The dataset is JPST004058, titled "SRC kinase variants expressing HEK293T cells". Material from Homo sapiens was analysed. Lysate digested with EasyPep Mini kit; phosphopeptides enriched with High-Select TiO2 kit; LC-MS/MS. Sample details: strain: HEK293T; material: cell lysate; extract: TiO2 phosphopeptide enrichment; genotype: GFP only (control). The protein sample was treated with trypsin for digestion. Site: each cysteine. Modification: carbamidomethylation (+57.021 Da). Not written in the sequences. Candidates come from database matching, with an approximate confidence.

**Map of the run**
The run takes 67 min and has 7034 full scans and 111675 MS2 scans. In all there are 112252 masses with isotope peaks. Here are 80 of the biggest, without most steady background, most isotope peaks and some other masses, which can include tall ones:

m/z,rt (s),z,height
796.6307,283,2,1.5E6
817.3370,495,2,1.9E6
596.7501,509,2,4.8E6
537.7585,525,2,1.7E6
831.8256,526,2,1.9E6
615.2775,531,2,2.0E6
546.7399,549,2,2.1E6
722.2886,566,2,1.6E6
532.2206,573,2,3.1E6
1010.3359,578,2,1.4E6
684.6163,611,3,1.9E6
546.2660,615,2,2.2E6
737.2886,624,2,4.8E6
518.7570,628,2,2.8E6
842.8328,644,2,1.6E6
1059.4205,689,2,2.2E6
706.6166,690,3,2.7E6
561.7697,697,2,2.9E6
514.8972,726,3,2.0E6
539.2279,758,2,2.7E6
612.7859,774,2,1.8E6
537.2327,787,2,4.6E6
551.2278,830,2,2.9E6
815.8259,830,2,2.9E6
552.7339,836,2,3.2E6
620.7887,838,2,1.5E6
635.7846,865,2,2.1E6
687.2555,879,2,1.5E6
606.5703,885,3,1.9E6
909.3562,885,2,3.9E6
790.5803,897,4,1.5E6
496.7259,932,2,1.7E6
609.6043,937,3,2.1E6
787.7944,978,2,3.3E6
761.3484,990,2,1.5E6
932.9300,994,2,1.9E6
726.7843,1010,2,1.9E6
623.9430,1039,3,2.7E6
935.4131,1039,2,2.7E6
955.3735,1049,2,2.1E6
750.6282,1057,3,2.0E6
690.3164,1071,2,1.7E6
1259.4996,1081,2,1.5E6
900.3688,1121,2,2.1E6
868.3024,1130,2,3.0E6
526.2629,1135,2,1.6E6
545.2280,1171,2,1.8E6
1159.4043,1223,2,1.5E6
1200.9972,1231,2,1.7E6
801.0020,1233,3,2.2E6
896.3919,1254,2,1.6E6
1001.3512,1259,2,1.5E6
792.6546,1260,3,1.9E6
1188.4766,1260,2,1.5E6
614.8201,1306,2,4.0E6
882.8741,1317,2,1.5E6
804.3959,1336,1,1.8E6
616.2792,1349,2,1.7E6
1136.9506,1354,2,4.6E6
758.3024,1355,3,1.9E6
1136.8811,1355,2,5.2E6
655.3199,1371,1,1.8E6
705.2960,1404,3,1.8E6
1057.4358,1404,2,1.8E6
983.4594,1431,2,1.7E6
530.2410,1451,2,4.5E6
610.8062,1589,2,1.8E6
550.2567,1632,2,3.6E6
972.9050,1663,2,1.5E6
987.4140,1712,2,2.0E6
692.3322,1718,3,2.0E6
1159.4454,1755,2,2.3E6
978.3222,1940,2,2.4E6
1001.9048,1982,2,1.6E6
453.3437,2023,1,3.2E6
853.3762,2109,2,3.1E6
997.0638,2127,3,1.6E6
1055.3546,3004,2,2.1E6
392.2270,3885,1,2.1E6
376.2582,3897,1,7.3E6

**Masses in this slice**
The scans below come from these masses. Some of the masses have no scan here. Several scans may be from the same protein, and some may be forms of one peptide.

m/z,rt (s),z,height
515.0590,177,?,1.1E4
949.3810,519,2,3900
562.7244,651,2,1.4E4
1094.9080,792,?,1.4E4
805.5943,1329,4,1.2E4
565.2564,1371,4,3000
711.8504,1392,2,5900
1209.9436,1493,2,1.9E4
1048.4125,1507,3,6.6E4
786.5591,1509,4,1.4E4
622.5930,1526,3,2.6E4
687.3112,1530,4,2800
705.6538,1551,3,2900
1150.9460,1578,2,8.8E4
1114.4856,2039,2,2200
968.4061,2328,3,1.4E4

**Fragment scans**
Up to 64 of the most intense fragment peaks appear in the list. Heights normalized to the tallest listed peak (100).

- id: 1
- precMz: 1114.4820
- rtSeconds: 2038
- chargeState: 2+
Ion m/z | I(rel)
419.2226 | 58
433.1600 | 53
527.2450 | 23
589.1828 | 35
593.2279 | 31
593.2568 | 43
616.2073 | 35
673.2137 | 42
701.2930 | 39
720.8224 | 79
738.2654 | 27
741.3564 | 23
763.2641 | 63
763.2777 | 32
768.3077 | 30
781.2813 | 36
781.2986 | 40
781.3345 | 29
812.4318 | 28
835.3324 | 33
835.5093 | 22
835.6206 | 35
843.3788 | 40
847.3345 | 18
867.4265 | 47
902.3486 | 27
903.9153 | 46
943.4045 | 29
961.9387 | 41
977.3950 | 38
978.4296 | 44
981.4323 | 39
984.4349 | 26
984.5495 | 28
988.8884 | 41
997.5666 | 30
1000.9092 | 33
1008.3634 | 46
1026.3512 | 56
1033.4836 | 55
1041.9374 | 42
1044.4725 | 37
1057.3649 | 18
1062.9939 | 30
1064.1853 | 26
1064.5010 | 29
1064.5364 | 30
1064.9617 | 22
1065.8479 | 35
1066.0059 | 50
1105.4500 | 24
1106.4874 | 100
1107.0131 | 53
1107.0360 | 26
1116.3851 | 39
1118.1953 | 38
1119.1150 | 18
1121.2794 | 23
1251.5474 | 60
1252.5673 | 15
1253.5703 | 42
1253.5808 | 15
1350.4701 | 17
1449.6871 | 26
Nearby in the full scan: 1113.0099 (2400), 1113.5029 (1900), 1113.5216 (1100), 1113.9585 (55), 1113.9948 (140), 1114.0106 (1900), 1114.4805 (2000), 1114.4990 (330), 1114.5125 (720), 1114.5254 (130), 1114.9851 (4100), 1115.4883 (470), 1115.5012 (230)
Explained peaks: 419.2226: y4 | 1251.5474: y12 | 781.2813: b7 | 977.3950: b9 | 978.4296: y9-H2O | 616.2073: b6-H2O | 763.2777: b7-H2O
ID: AAECSDFPVPSAEGT[Phospho]PIQGSK
Chance of being right: 55%

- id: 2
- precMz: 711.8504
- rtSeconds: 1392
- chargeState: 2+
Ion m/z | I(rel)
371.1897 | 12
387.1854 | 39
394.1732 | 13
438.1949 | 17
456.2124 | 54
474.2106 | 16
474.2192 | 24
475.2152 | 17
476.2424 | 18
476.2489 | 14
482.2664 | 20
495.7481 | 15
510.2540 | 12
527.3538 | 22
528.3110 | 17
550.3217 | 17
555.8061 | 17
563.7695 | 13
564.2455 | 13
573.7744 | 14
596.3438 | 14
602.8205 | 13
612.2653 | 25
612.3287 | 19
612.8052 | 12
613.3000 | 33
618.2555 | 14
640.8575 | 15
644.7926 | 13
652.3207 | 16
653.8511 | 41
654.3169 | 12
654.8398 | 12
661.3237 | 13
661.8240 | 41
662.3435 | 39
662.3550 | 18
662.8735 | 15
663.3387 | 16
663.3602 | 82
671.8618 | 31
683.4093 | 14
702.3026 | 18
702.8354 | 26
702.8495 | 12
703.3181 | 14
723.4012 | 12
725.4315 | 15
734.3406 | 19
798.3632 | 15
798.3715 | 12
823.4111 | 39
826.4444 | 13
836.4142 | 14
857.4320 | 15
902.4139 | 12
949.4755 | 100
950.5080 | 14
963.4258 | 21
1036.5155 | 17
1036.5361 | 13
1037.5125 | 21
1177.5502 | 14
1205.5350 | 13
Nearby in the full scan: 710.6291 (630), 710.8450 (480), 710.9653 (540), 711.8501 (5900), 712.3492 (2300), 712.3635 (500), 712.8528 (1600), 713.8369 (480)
Explained peaks: 527.3538: y5 | 949.4755: y9 | 1036.5155: y10 | 612.8052: y12^2+ | 661.3237: y13^2+ | 387.1854: b4 | 474.2192: b5 | 1205.5350: b12 | 683.4093: y7-H3PO4 | 510.2540: y10-NH3^2+ | 612.3287: y13-H3PO4^2+ | 652.3207: y13-H2O^2+ | 456.2124: b5-H2O | 798.3632: b9-H3PO4 | 1177.5502: a12 | 702.8354: precursor-H2O^2+ | 1037.5125: y10 13C
ID: TPTSSPASS[Phospho]PLVAK
Chance of being right: 60%
Competing matches: TPTSSPAS[Phospho]SPLVAK (prob. 35%)

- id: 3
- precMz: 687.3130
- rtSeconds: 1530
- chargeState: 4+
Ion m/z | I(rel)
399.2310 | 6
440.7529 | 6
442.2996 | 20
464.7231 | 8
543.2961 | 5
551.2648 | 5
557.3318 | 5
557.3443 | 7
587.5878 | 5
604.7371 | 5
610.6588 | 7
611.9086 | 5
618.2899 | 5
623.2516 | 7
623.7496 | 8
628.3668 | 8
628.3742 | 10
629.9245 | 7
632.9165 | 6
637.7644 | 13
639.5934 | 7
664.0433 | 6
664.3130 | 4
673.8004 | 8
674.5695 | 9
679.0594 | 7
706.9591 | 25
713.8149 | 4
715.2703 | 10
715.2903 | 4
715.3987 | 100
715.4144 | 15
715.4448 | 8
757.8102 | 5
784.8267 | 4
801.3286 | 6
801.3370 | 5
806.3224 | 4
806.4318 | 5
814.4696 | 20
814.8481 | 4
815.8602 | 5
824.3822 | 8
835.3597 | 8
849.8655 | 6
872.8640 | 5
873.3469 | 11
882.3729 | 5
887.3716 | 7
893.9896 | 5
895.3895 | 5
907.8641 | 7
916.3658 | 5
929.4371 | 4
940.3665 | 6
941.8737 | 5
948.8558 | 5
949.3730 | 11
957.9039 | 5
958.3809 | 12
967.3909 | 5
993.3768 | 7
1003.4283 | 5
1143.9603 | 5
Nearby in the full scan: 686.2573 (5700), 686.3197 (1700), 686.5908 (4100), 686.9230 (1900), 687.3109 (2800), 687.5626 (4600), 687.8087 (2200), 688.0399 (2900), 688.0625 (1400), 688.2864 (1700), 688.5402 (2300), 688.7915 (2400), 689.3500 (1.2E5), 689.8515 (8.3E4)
Explained peaks: 442.2996: y4 | 557.3318: y5 | 628.3668: y6 | 715.3987: y7 | 814.4696: y8 | 715.2703: b12^2+ | 916.3658: b16^2+ | 706.9591: b19^3+ | 801.3286: b22^3+ | 399.2310: y8-NH3^2+ | 806.3224: b14-H2O^2+ | 958.3809: b17-NH3^2+ | 1143.9603: b21-H2O^2+
ID: EKEEETKT[Phospho]SN[Deamidated]GDLSDSTVSADPVVK
Chance of being right: 55%
Competing matches: EKEEETKTS[Phospho]NGDLSDSTVSADPVVK picked at isotope +1 (prob. 10%); EKEEETKTSNGDLS[Phospho]DSTVSADPVVK picked at isotope +1 (prob. 10%); EKEEETKTSNGDLSDS[Phospho]TVSADPVVK picked at isotope +1 (prob. 5%)

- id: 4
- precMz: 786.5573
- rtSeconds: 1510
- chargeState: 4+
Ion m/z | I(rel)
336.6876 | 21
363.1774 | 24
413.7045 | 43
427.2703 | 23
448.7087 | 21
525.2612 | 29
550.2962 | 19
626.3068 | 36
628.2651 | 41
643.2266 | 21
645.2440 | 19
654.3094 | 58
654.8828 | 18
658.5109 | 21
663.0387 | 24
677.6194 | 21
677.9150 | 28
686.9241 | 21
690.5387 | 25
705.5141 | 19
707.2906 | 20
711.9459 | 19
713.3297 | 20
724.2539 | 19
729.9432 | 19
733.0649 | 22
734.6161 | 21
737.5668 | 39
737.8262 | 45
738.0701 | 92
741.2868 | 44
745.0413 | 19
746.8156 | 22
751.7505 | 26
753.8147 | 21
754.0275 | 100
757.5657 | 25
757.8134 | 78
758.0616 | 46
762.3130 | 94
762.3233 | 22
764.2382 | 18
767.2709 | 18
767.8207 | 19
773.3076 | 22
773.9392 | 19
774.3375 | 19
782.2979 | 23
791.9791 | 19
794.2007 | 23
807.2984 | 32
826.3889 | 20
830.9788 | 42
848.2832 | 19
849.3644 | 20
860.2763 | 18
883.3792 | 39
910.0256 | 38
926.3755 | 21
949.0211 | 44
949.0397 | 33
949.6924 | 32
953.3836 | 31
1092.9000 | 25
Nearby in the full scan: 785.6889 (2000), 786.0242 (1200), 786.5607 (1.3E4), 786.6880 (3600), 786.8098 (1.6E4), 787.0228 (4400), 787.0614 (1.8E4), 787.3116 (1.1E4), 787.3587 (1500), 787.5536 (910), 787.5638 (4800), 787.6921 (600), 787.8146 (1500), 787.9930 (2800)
Explained peaks: 626.3068: y5 | 628.2651: y17^3+ | 525.2612: b6 | 654.3094: b7 | 826.3889: b9 | 782.2979: precursor-NH3^4+
ID: VAEPGAEATS[Phospho]S[Phospho]TGEES[Phospho]GSEHPPAVPMHNK
Chance of being right: 10%
Competing matches: VAEPGAEATSS[Phospho]TGEES[Phospho]GS[Phospho]EHPPAVPMHNK (prob. 5%); VAEPGAEATSS[Phospho]T[Phospho]GEES[Phospho]GSEHPPAVPMHNK (prob. 5%); VAEPGAEATS[Phospho]STGEES[Phospho]GS[Phospho]EHPPAVPMHNK (prob. 5%)

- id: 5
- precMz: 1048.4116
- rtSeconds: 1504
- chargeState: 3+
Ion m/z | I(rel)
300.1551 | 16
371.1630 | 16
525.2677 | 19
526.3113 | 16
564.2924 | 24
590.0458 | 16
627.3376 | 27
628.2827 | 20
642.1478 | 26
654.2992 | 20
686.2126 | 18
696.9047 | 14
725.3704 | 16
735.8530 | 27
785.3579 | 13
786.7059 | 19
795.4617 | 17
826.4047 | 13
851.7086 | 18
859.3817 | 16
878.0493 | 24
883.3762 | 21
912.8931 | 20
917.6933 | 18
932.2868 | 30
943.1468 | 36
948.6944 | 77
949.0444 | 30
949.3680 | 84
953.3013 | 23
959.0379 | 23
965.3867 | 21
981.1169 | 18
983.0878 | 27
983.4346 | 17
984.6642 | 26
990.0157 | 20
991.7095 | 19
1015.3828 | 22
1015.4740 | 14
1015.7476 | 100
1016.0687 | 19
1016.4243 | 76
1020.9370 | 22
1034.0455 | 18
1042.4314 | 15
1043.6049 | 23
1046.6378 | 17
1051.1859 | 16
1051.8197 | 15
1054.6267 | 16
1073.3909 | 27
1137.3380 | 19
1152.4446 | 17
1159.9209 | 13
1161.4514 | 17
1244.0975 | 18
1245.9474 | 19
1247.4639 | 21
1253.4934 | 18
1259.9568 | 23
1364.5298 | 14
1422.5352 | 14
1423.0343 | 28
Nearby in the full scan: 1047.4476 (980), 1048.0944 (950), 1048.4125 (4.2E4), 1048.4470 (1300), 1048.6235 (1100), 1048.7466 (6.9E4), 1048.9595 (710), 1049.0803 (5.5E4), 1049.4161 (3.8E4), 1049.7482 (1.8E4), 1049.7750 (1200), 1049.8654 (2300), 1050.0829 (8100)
Explained peaks: nothing assigned
ID: no confident match

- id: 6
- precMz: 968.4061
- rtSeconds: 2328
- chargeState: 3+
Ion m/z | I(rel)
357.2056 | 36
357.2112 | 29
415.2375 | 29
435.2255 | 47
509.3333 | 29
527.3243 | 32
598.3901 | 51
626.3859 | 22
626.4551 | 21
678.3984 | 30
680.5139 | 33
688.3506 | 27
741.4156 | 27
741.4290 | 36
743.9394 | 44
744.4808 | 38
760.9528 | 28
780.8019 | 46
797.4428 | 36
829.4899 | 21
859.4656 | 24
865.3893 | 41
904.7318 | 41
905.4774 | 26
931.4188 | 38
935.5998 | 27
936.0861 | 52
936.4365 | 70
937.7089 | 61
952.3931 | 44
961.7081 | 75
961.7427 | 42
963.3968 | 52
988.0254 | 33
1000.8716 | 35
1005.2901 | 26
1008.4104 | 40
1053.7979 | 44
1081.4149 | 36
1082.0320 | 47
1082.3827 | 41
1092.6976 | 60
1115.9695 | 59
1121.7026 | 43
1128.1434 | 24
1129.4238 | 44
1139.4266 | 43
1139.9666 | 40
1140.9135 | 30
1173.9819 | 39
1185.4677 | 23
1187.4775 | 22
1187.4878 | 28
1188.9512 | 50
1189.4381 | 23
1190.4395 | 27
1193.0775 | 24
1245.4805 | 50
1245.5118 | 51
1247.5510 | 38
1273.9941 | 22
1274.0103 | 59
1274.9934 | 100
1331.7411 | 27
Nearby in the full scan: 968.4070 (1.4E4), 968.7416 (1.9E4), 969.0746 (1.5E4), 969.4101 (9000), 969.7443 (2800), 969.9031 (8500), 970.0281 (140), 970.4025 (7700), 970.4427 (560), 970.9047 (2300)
Explained peaks: 1139.4266: y18^2+ | 1188.9512: y19^2+ | 1245.4805: y20^2+ | 1273.9941: y21^2+ | 357.2112: b4 | 527.3243: b6 | 626.3859: b7 | 741.4156: b8 | 1139.9666: y19-H3PO4^2+ | 598.3901: a7
ID: GSLVGLVDYPDDEEEDEEEESS[Phospho]PRK
Chance of being right: 40%
Competing matches: GSLVGLVDYPDDEEEDEEEES[Phospho]SPRK (prob. 15%)

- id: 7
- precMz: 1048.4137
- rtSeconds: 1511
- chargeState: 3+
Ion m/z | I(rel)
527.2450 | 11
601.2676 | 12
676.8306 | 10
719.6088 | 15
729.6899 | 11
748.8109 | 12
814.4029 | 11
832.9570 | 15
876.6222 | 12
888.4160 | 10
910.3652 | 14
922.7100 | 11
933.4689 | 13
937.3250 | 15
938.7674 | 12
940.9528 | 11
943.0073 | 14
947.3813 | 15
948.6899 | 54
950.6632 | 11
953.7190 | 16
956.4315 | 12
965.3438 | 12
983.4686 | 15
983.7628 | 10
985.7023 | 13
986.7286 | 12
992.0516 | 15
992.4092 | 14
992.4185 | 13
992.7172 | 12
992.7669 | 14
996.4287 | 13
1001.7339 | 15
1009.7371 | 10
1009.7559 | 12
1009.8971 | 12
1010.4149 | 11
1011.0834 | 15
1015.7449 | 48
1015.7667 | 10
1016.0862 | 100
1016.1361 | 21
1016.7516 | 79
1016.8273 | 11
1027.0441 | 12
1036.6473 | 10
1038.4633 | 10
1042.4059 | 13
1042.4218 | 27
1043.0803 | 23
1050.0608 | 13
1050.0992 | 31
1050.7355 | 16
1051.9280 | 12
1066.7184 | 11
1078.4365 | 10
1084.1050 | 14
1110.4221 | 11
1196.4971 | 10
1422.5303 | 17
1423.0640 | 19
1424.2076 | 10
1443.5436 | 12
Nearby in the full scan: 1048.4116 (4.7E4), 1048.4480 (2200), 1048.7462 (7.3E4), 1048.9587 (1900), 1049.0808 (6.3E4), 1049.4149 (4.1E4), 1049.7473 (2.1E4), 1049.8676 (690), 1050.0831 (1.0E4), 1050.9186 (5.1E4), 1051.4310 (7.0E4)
Explained peaks: 992.4185: y18^2+ | 1422.5303: y26^2+ | 948.6899: y26^3+ | 1110.4221: y20-H3PO4^2+ | 1015.7449: precursor-H3PO4^3+ | 1042.4059: precursor-H2O^3+ | 1016.0862: precursor-H3PO4^3+ 13C
ID: VAEPGAEATS[Phospho]S[Phospho]TGEESGS[Phospho]EHPPAVPMHNK
Chance of being right: 10%
Competing matches: VAEPGAEATS[Phospho]S[Phospho]TGEES[Phospho]GSEHPPAVPMHNK (prob. 10%); VAEPGAEATS[Phospho]STGEES[Phospho]GS[Phospho]EHPPAVPMHNK (prob. 5%); VAEPGAEATSS[Phospho]TGEES[Phospho]GS[Phospho]EHPPAVPMHNK (prob. 5%)

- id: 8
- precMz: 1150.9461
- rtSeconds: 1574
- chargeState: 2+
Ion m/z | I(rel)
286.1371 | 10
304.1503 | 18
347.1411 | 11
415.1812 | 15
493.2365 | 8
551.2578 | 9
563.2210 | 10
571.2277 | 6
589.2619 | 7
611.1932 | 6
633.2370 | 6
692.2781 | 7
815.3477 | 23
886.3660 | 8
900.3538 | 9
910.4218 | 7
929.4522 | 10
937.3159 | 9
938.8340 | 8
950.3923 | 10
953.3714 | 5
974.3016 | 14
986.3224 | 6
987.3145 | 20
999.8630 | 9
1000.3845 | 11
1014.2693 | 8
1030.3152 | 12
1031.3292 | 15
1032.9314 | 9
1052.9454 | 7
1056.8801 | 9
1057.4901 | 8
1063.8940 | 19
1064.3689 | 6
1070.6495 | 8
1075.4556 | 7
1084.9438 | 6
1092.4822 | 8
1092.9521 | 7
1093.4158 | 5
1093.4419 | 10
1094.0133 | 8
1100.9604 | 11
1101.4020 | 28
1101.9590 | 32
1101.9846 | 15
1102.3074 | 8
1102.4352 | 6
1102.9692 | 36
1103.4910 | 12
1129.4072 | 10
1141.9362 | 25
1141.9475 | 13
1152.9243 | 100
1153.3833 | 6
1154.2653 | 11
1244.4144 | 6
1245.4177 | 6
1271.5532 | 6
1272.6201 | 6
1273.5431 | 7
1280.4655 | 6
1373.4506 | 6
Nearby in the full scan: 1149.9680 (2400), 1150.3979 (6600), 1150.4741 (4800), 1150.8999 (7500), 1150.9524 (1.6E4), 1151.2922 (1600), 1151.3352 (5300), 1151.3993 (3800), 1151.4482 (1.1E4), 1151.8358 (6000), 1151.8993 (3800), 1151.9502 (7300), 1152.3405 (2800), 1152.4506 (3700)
Explained peaks: 1129.4072: y8 | 1244.4144: y9 | 815.3477: b8 | 1057.4901: b10 | 1273.5431: b12 | 1101.9590: precursor-H3PO4^2+ | 1141.9475: precursor-H2O^2+ | 1245.4177: y9 13C
ID: [Gln->pyro-Glu]-QAFDDAIAELDTLNEDS[Phospho]Y[Phospho]K
Chance of being right: 25%
Competing matches: [Gln->pyro-Glu]-QAFDDAIAELDT[Phospho]LNEDS[Phospho]YK (prob. 25%); [Gln->pyro-Glu]-QAFDDAIAELDT[Phospho]LNEDSY[Phospho]K (prob. 5%)

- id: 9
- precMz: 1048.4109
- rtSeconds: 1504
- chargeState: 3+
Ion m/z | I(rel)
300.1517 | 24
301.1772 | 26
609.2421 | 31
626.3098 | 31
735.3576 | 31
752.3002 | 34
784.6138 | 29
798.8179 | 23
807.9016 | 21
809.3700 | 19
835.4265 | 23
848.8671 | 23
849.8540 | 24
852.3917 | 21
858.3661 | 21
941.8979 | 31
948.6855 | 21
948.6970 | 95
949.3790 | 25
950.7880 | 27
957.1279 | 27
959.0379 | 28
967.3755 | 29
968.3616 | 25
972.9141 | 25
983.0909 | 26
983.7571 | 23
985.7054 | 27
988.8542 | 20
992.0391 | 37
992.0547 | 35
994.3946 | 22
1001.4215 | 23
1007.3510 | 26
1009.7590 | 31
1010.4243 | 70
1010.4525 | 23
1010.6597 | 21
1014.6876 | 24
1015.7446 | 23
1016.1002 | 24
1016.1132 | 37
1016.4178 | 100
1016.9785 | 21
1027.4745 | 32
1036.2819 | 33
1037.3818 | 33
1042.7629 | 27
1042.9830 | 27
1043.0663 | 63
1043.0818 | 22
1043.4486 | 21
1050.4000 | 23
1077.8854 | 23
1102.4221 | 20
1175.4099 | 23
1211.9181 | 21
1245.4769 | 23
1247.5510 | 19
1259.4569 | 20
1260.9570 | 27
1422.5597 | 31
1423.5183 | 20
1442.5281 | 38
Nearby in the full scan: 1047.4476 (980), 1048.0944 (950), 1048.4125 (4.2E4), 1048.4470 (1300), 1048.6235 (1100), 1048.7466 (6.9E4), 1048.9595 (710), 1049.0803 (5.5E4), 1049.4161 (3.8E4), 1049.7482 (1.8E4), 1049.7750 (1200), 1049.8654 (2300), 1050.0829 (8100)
Explained peaks: nothing assigned
ID: unknown

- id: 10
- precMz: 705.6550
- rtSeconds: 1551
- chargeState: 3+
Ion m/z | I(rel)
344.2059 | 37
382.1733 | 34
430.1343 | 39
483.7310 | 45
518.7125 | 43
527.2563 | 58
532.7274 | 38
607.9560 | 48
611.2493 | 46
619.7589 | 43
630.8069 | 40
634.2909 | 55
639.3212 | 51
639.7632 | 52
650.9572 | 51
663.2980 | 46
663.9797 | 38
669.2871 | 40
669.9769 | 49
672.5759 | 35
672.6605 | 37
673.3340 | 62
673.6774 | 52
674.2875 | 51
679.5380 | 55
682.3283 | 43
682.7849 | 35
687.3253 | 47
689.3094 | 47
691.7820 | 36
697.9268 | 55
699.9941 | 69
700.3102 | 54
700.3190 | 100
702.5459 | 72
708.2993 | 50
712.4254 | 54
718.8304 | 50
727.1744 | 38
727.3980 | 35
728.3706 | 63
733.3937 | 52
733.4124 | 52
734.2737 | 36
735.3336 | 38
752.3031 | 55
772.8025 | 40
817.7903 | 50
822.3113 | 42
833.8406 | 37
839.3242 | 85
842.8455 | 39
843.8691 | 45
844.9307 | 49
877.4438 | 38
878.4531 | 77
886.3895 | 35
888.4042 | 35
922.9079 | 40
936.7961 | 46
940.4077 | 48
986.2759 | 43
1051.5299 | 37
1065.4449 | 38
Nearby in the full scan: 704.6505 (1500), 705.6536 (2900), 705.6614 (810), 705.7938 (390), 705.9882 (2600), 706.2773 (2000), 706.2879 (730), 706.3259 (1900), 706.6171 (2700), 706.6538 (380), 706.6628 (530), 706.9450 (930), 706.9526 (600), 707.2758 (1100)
Explained peaks: nothing assigned
ID: unassigned

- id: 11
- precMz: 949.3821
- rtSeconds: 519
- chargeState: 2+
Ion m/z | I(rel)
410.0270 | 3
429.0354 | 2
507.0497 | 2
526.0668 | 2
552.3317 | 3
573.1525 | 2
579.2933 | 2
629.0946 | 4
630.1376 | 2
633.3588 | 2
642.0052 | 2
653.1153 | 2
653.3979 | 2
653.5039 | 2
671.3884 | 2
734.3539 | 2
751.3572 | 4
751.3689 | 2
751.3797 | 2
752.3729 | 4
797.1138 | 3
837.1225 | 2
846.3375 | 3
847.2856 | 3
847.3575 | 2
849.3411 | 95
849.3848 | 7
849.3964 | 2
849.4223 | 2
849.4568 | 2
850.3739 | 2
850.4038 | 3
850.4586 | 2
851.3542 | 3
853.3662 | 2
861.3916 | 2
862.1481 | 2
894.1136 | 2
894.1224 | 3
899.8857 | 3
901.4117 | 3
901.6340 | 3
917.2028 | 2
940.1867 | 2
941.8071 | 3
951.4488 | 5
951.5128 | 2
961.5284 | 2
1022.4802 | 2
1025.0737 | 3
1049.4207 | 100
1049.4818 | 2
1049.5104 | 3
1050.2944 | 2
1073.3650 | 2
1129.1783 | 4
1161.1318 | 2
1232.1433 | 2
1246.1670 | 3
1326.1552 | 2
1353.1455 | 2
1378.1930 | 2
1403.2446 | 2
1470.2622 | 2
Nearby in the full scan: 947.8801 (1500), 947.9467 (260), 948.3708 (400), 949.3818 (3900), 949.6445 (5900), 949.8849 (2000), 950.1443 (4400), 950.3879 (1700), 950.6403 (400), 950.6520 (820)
Explained peaks: nothing assigned
ID: not identified

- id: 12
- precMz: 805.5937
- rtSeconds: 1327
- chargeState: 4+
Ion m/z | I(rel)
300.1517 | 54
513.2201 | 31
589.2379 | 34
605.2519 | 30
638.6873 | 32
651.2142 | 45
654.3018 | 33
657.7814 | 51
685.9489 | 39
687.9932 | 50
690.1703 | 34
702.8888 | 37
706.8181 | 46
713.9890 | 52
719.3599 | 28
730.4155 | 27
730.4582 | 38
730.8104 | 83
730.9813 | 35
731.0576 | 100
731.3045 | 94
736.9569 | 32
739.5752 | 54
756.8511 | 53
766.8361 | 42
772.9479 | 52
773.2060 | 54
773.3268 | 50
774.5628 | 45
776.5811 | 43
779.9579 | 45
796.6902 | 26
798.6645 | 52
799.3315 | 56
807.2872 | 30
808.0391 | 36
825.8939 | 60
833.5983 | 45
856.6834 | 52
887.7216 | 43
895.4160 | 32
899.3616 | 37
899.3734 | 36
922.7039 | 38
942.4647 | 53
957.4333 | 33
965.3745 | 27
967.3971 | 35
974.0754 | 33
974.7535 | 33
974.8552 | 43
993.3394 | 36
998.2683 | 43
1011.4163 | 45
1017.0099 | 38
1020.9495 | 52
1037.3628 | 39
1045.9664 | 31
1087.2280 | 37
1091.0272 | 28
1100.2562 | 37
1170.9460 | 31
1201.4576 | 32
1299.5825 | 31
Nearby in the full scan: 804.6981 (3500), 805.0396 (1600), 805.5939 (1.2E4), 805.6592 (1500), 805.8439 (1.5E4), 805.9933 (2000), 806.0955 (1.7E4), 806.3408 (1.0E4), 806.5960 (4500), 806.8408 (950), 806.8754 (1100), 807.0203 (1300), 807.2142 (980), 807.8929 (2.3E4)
Explained peaks: 713.9890: y19^3+ | 798.6645: y21^3+ | 922.7039: y25^3+ | 974.0754: y27^3+ | 300.1517: b3 | 654.3018: b7 | 1037.3628: b20^2+ | 1011.4163: y18-NH3^2+ | 895.4160: b10-H3PO4
ID: VAEPGAEATS[Phospho]STGEES[Phospho]GSEHPPAVPMHNKR
Chance of being right: 10%
Competing matches: VAEPGAEATSS[Phospho]TGEES[Phospho]GSEHPPAVPMHNKR (prob. 10%); VAEPGAEATSSTGEES[Phospho]GS[Phospho]EHPPAVPMHNKR (prob. 5%); VAEPGAEATS[Phospho]STGEESGS[Phospho]EHPPAVPMHNKR (prob. 5%)

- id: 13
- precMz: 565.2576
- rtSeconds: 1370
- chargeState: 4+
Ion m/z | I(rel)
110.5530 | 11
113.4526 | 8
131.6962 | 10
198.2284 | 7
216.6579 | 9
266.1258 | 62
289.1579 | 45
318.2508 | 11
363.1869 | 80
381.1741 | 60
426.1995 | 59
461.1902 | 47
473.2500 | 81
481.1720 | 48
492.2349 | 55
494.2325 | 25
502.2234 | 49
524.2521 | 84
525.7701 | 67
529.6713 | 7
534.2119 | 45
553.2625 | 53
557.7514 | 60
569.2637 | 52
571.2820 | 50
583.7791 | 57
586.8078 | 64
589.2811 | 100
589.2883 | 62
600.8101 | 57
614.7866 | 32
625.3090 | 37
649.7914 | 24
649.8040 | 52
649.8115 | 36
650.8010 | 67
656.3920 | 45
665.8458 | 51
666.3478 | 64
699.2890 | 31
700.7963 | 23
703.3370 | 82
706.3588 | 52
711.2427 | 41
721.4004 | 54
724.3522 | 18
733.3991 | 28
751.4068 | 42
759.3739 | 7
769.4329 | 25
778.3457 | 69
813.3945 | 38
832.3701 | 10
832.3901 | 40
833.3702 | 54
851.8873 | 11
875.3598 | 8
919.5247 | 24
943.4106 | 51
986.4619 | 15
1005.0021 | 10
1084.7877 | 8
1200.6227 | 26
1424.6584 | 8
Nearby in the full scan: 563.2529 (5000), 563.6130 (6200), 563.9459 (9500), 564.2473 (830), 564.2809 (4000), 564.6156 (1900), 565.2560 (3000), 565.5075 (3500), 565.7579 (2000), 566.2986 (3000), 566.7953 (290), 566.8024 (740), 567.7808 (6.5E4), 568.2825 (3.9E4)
Explained peaks: 363.1869: y3 | 492.2349: y4 | 589.2811: y5 | 703.3370: y6 | 832.3701: y7 | 986.4619: b8 | 649.8040: b12^2+ | 778.3457: b14^2+ | 571.2820: y5-H2O | 943.4106: y8-NH3 | 751.4068: b7-H3PO4 | 473.2500: b9-H3PO4^2+ | 1200.6227: b12-H3PO4 | 600.8101: b12-H3PO4^2+ | 426.1995: internal PAQE
ID: RSS[Phospho]LPLDHGSPAQENPESEK
Chance of being right: 60%
Competing matches: RS[Phospho]SLPLDHGSPAQENPESEK (prob. 25%); RSSLPLDHGS[Phospho]PAQENPESEK (prob. 5%)

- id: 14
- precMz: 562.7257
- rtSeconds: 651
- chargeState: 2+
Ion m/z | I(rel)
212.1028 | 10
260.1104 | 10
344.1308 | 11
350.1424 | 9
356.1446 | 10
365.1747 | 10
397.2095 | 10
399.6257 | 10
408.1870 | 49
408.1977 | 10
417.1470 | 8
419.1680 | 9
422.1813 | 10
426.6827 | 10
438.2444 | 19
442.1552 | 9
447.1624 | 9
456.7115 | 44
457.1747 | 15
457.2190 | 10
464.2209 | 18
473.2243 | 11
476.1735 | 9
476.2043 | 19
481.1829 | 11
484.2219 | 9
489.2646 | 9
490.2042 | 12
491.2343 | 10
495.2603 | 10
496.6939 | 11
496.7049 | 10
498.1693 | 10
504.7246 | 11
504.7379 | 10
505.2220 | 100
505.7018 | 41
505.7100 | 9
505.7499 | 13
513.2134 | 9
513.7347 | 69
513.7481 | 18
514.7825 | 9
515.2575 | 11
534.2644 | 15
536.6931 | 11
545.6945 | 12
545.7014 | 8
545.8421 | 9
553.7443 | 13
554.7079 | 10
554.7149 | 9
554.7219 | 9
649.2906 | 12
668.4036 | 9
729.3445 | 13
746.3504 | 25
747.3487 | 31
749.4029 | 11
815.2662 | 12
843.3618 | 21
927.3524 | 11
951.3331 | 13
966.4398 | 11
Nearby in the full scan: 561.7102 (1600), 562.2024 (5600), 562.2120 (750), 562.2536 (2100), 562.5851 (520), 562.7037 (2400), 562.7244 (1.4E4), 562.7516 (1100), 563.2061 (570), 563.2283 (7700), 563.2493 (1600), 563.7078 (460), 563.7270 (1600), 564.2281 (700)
Explained peaks: 397.2095: y3 | 534.2644: y4 | 649.2906: y5 | 746.3504: y6 | 457.1747: y7^2+ | 505.7018: y8^2+ | 212.1028: b2 | 815.2662: b7 | 408.1870: y7-H3PO4^2+ | 456.7115: y8-H3PO4^2+ | 496.6939: y8-H2O^2+ | 399.6257: b7-NH3^2+ | 513.7347: precursor-H3PO4^2+ | 350.1424: internal PDH
ID: NPS[Phospho]PDHSYK
Chance of being right: 99%

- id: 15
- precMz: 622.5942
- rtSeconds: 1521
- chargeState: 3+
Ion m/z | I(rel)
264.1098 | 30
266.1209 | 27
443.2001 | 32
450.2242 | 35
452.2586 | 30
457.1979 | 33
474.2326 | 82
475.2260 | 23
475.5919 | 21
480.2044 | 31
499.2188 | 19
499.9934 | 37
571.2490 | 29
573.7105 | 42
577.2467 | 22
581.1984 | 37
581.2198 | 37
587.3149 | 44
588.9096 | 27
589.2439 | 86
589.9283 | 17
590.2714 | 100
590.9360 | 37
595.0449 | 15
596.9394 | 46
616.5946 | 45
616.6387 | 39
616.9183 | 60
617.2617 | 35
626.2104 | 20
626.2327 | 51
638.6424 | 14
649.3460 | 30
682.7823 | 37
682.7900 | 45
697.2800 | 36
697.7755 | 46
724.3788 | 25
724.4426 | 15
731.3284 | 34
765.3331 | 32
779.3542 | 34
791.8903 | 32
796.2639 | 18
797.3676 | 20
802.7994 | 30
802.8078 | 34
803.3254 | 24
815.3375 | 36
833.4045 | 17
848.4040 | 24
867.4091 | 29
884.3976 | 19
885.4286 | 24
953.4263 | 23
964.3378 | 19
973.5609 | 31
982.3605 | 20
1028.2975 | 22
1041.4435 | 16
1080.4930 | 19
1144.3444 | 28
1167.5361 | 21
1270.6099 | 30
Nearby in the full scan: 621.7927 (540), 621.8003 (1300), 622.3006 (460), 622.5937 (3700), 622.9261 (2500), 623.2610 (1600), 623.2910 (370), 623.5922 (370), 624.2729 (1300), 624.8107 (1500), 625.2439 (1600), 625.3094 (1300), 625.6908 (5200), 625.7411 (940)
Explained peaks: 474.2326: y4 | 587.3149: y5 | 724.3788: y6 | 884.3976: y7 | 588.9096: y14^3+ | 796.2639: b6 | 982.3605: b8 | 802.8078: b13^2+ | 457.1979: y4-NH3 | 953.4263: y8-H2O | 1167.5361: y10-NH3 | 765.3331: y13-H3PO4^2+ | 797.3676: b7-H3PO4 | 964.3378: b8-H2O | 589.9283: precursor-H3PO4^3+ | 616.5946: precursor-H2O^3+ | 616.9183: precursor-NH3^3+
ID: THS[Phospho]FENVSCHLPDSR
Chance of being right: 45%
Competing matches: T[Phospho]HSFENVSCHLPDSR (prob. 40%); THSFENVS[Phospho]CHLPDSR (prob. 15%)

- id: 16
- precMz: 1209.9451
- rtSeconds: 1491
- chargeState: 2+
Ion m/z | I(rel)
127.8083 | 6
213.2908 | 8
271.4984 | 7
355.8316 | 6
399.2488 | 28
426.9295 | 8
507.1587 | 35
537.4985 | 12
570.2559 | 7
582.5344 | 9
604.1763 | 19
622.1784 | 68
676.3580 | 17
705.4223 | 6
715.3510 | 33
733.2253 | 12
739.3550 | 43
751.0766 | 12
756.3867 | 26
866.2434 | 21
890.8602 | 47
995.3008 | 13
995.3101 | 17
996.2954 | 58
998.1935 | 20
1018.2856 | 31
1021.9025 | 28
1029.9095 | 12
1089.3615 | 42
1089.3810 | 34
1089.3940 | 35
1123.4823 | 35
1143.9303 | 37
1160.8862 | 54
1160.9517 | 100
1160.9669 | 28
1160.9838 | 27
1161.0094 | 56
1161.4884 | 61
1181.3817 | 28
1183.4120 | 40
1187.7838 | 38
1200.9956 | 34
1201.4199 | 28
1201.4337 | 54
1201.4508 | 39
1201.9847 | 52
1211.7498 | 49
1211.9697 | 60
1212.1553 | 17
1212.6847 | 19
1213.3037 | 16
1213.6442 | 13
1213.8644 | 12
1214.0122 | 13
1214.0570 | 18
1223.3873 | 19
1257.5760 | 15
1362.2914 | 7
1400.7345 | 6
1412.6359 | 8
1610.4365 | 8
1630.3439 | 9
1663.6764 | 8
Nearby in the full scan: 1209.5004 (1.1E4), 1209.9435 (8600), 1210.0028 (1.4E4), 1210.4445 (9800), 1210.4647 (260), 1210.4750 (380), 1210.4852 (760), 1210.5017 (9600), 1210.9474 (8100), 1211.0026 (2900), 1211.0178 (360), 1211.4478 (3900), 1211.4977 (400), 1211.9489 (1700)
Explained peaks: 507.1587: y4 | 622.1784: y5 | 866.2434: y7 | 995.3008: y8 | 1181.3817: y10 | 1089.3615: y18^2+ | 756.3867: b6 | 1123.4823: b9 | 604.1763: y5-H2O | 733.2253: y6-H2O | 739.3550: b6-NH3 | 1029.9095: b18-H3PO4^2+ | 1160.9517: precursor-H3PO4^2+ | 1201.4337: precursor-NH3^2+
ID: QIRPCTS[Phospho]LSDGEEDEDDEDE
Chance of being right: 50%
Competing matches: QIRPCTSLS[Phospho]DGEEDEDDEDE (prob. 35%)

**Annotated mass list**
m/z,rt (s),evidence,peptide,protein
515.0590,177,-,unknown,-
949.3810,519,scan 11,unknown,-
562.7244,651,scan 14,NPS[Phospho]PDHSYK,ZRSR2
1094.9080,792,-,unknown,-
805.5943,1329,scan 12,VAEPGAEATS[Phospho]STGEES[Phospho]GSEHPPAVPMHNKR (only a guess),"RRP1B, if the peptide is right"
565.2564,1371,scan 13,RSS[Phospho]LPLDHGSPAQENPESEK (site uncertain),DENND4C
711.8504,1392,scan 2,TPTSSPASS[Phospho]PLVAK (site uncertain),RRP1B
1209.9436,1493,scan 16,QIRPCTS[Phospho]LSDGEEDEDDEDE (site uncertain),ZRANB1
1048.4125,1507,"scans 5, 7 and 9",VAEPGAEATS[Phospho]S[Phospho]TGEESGS[Phospho]EHPPAVPMHNK (only a guess),"RRP1B, if the peptide is right"
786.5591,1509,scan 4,VAEPGAEATS[Phospho]S[Phospho]TGEES[Phospho]GSEHPPAVPMHNK (only a guess),"RRP1B, if the peptide is right"
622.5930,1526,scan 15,THS[Phospho]FENVSCHLPDSR (site uncertain),DENND4C
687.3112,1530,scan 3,EKEEETKT[Phospho]SN[Deamidated]GDLSDSTVSADPVVK (uncertain),"WASHC4, if the peptide is right"
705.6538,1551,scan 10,unknown,-
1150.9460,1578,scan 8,[Gln->pyro-Glu]-QAFDDAIAELDTLNEDS[Phospho]Y[Phospho]K (only a guess),"YWHAH, if the peptide is right"
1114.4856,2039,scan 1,AAECSDFPVPSAEGT[Phospho]PIQGSK (uncertain),"DST, if the peptide is right"
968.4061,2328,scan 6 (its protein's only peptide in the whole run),GSLVGLVDYPDDEEEDEEEESS[Phospho]PRK (only a guess),"PPP4R3B, if the peptide is right (rests on one peptide)"

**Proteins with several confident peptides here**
- Scans 13 and 15: 2 peptides of DENN domain-containing protein 4C (DENND4C, Q5VZ89). These scans cover residues 1097-1111 and 1276-1295 of its 1909 residues.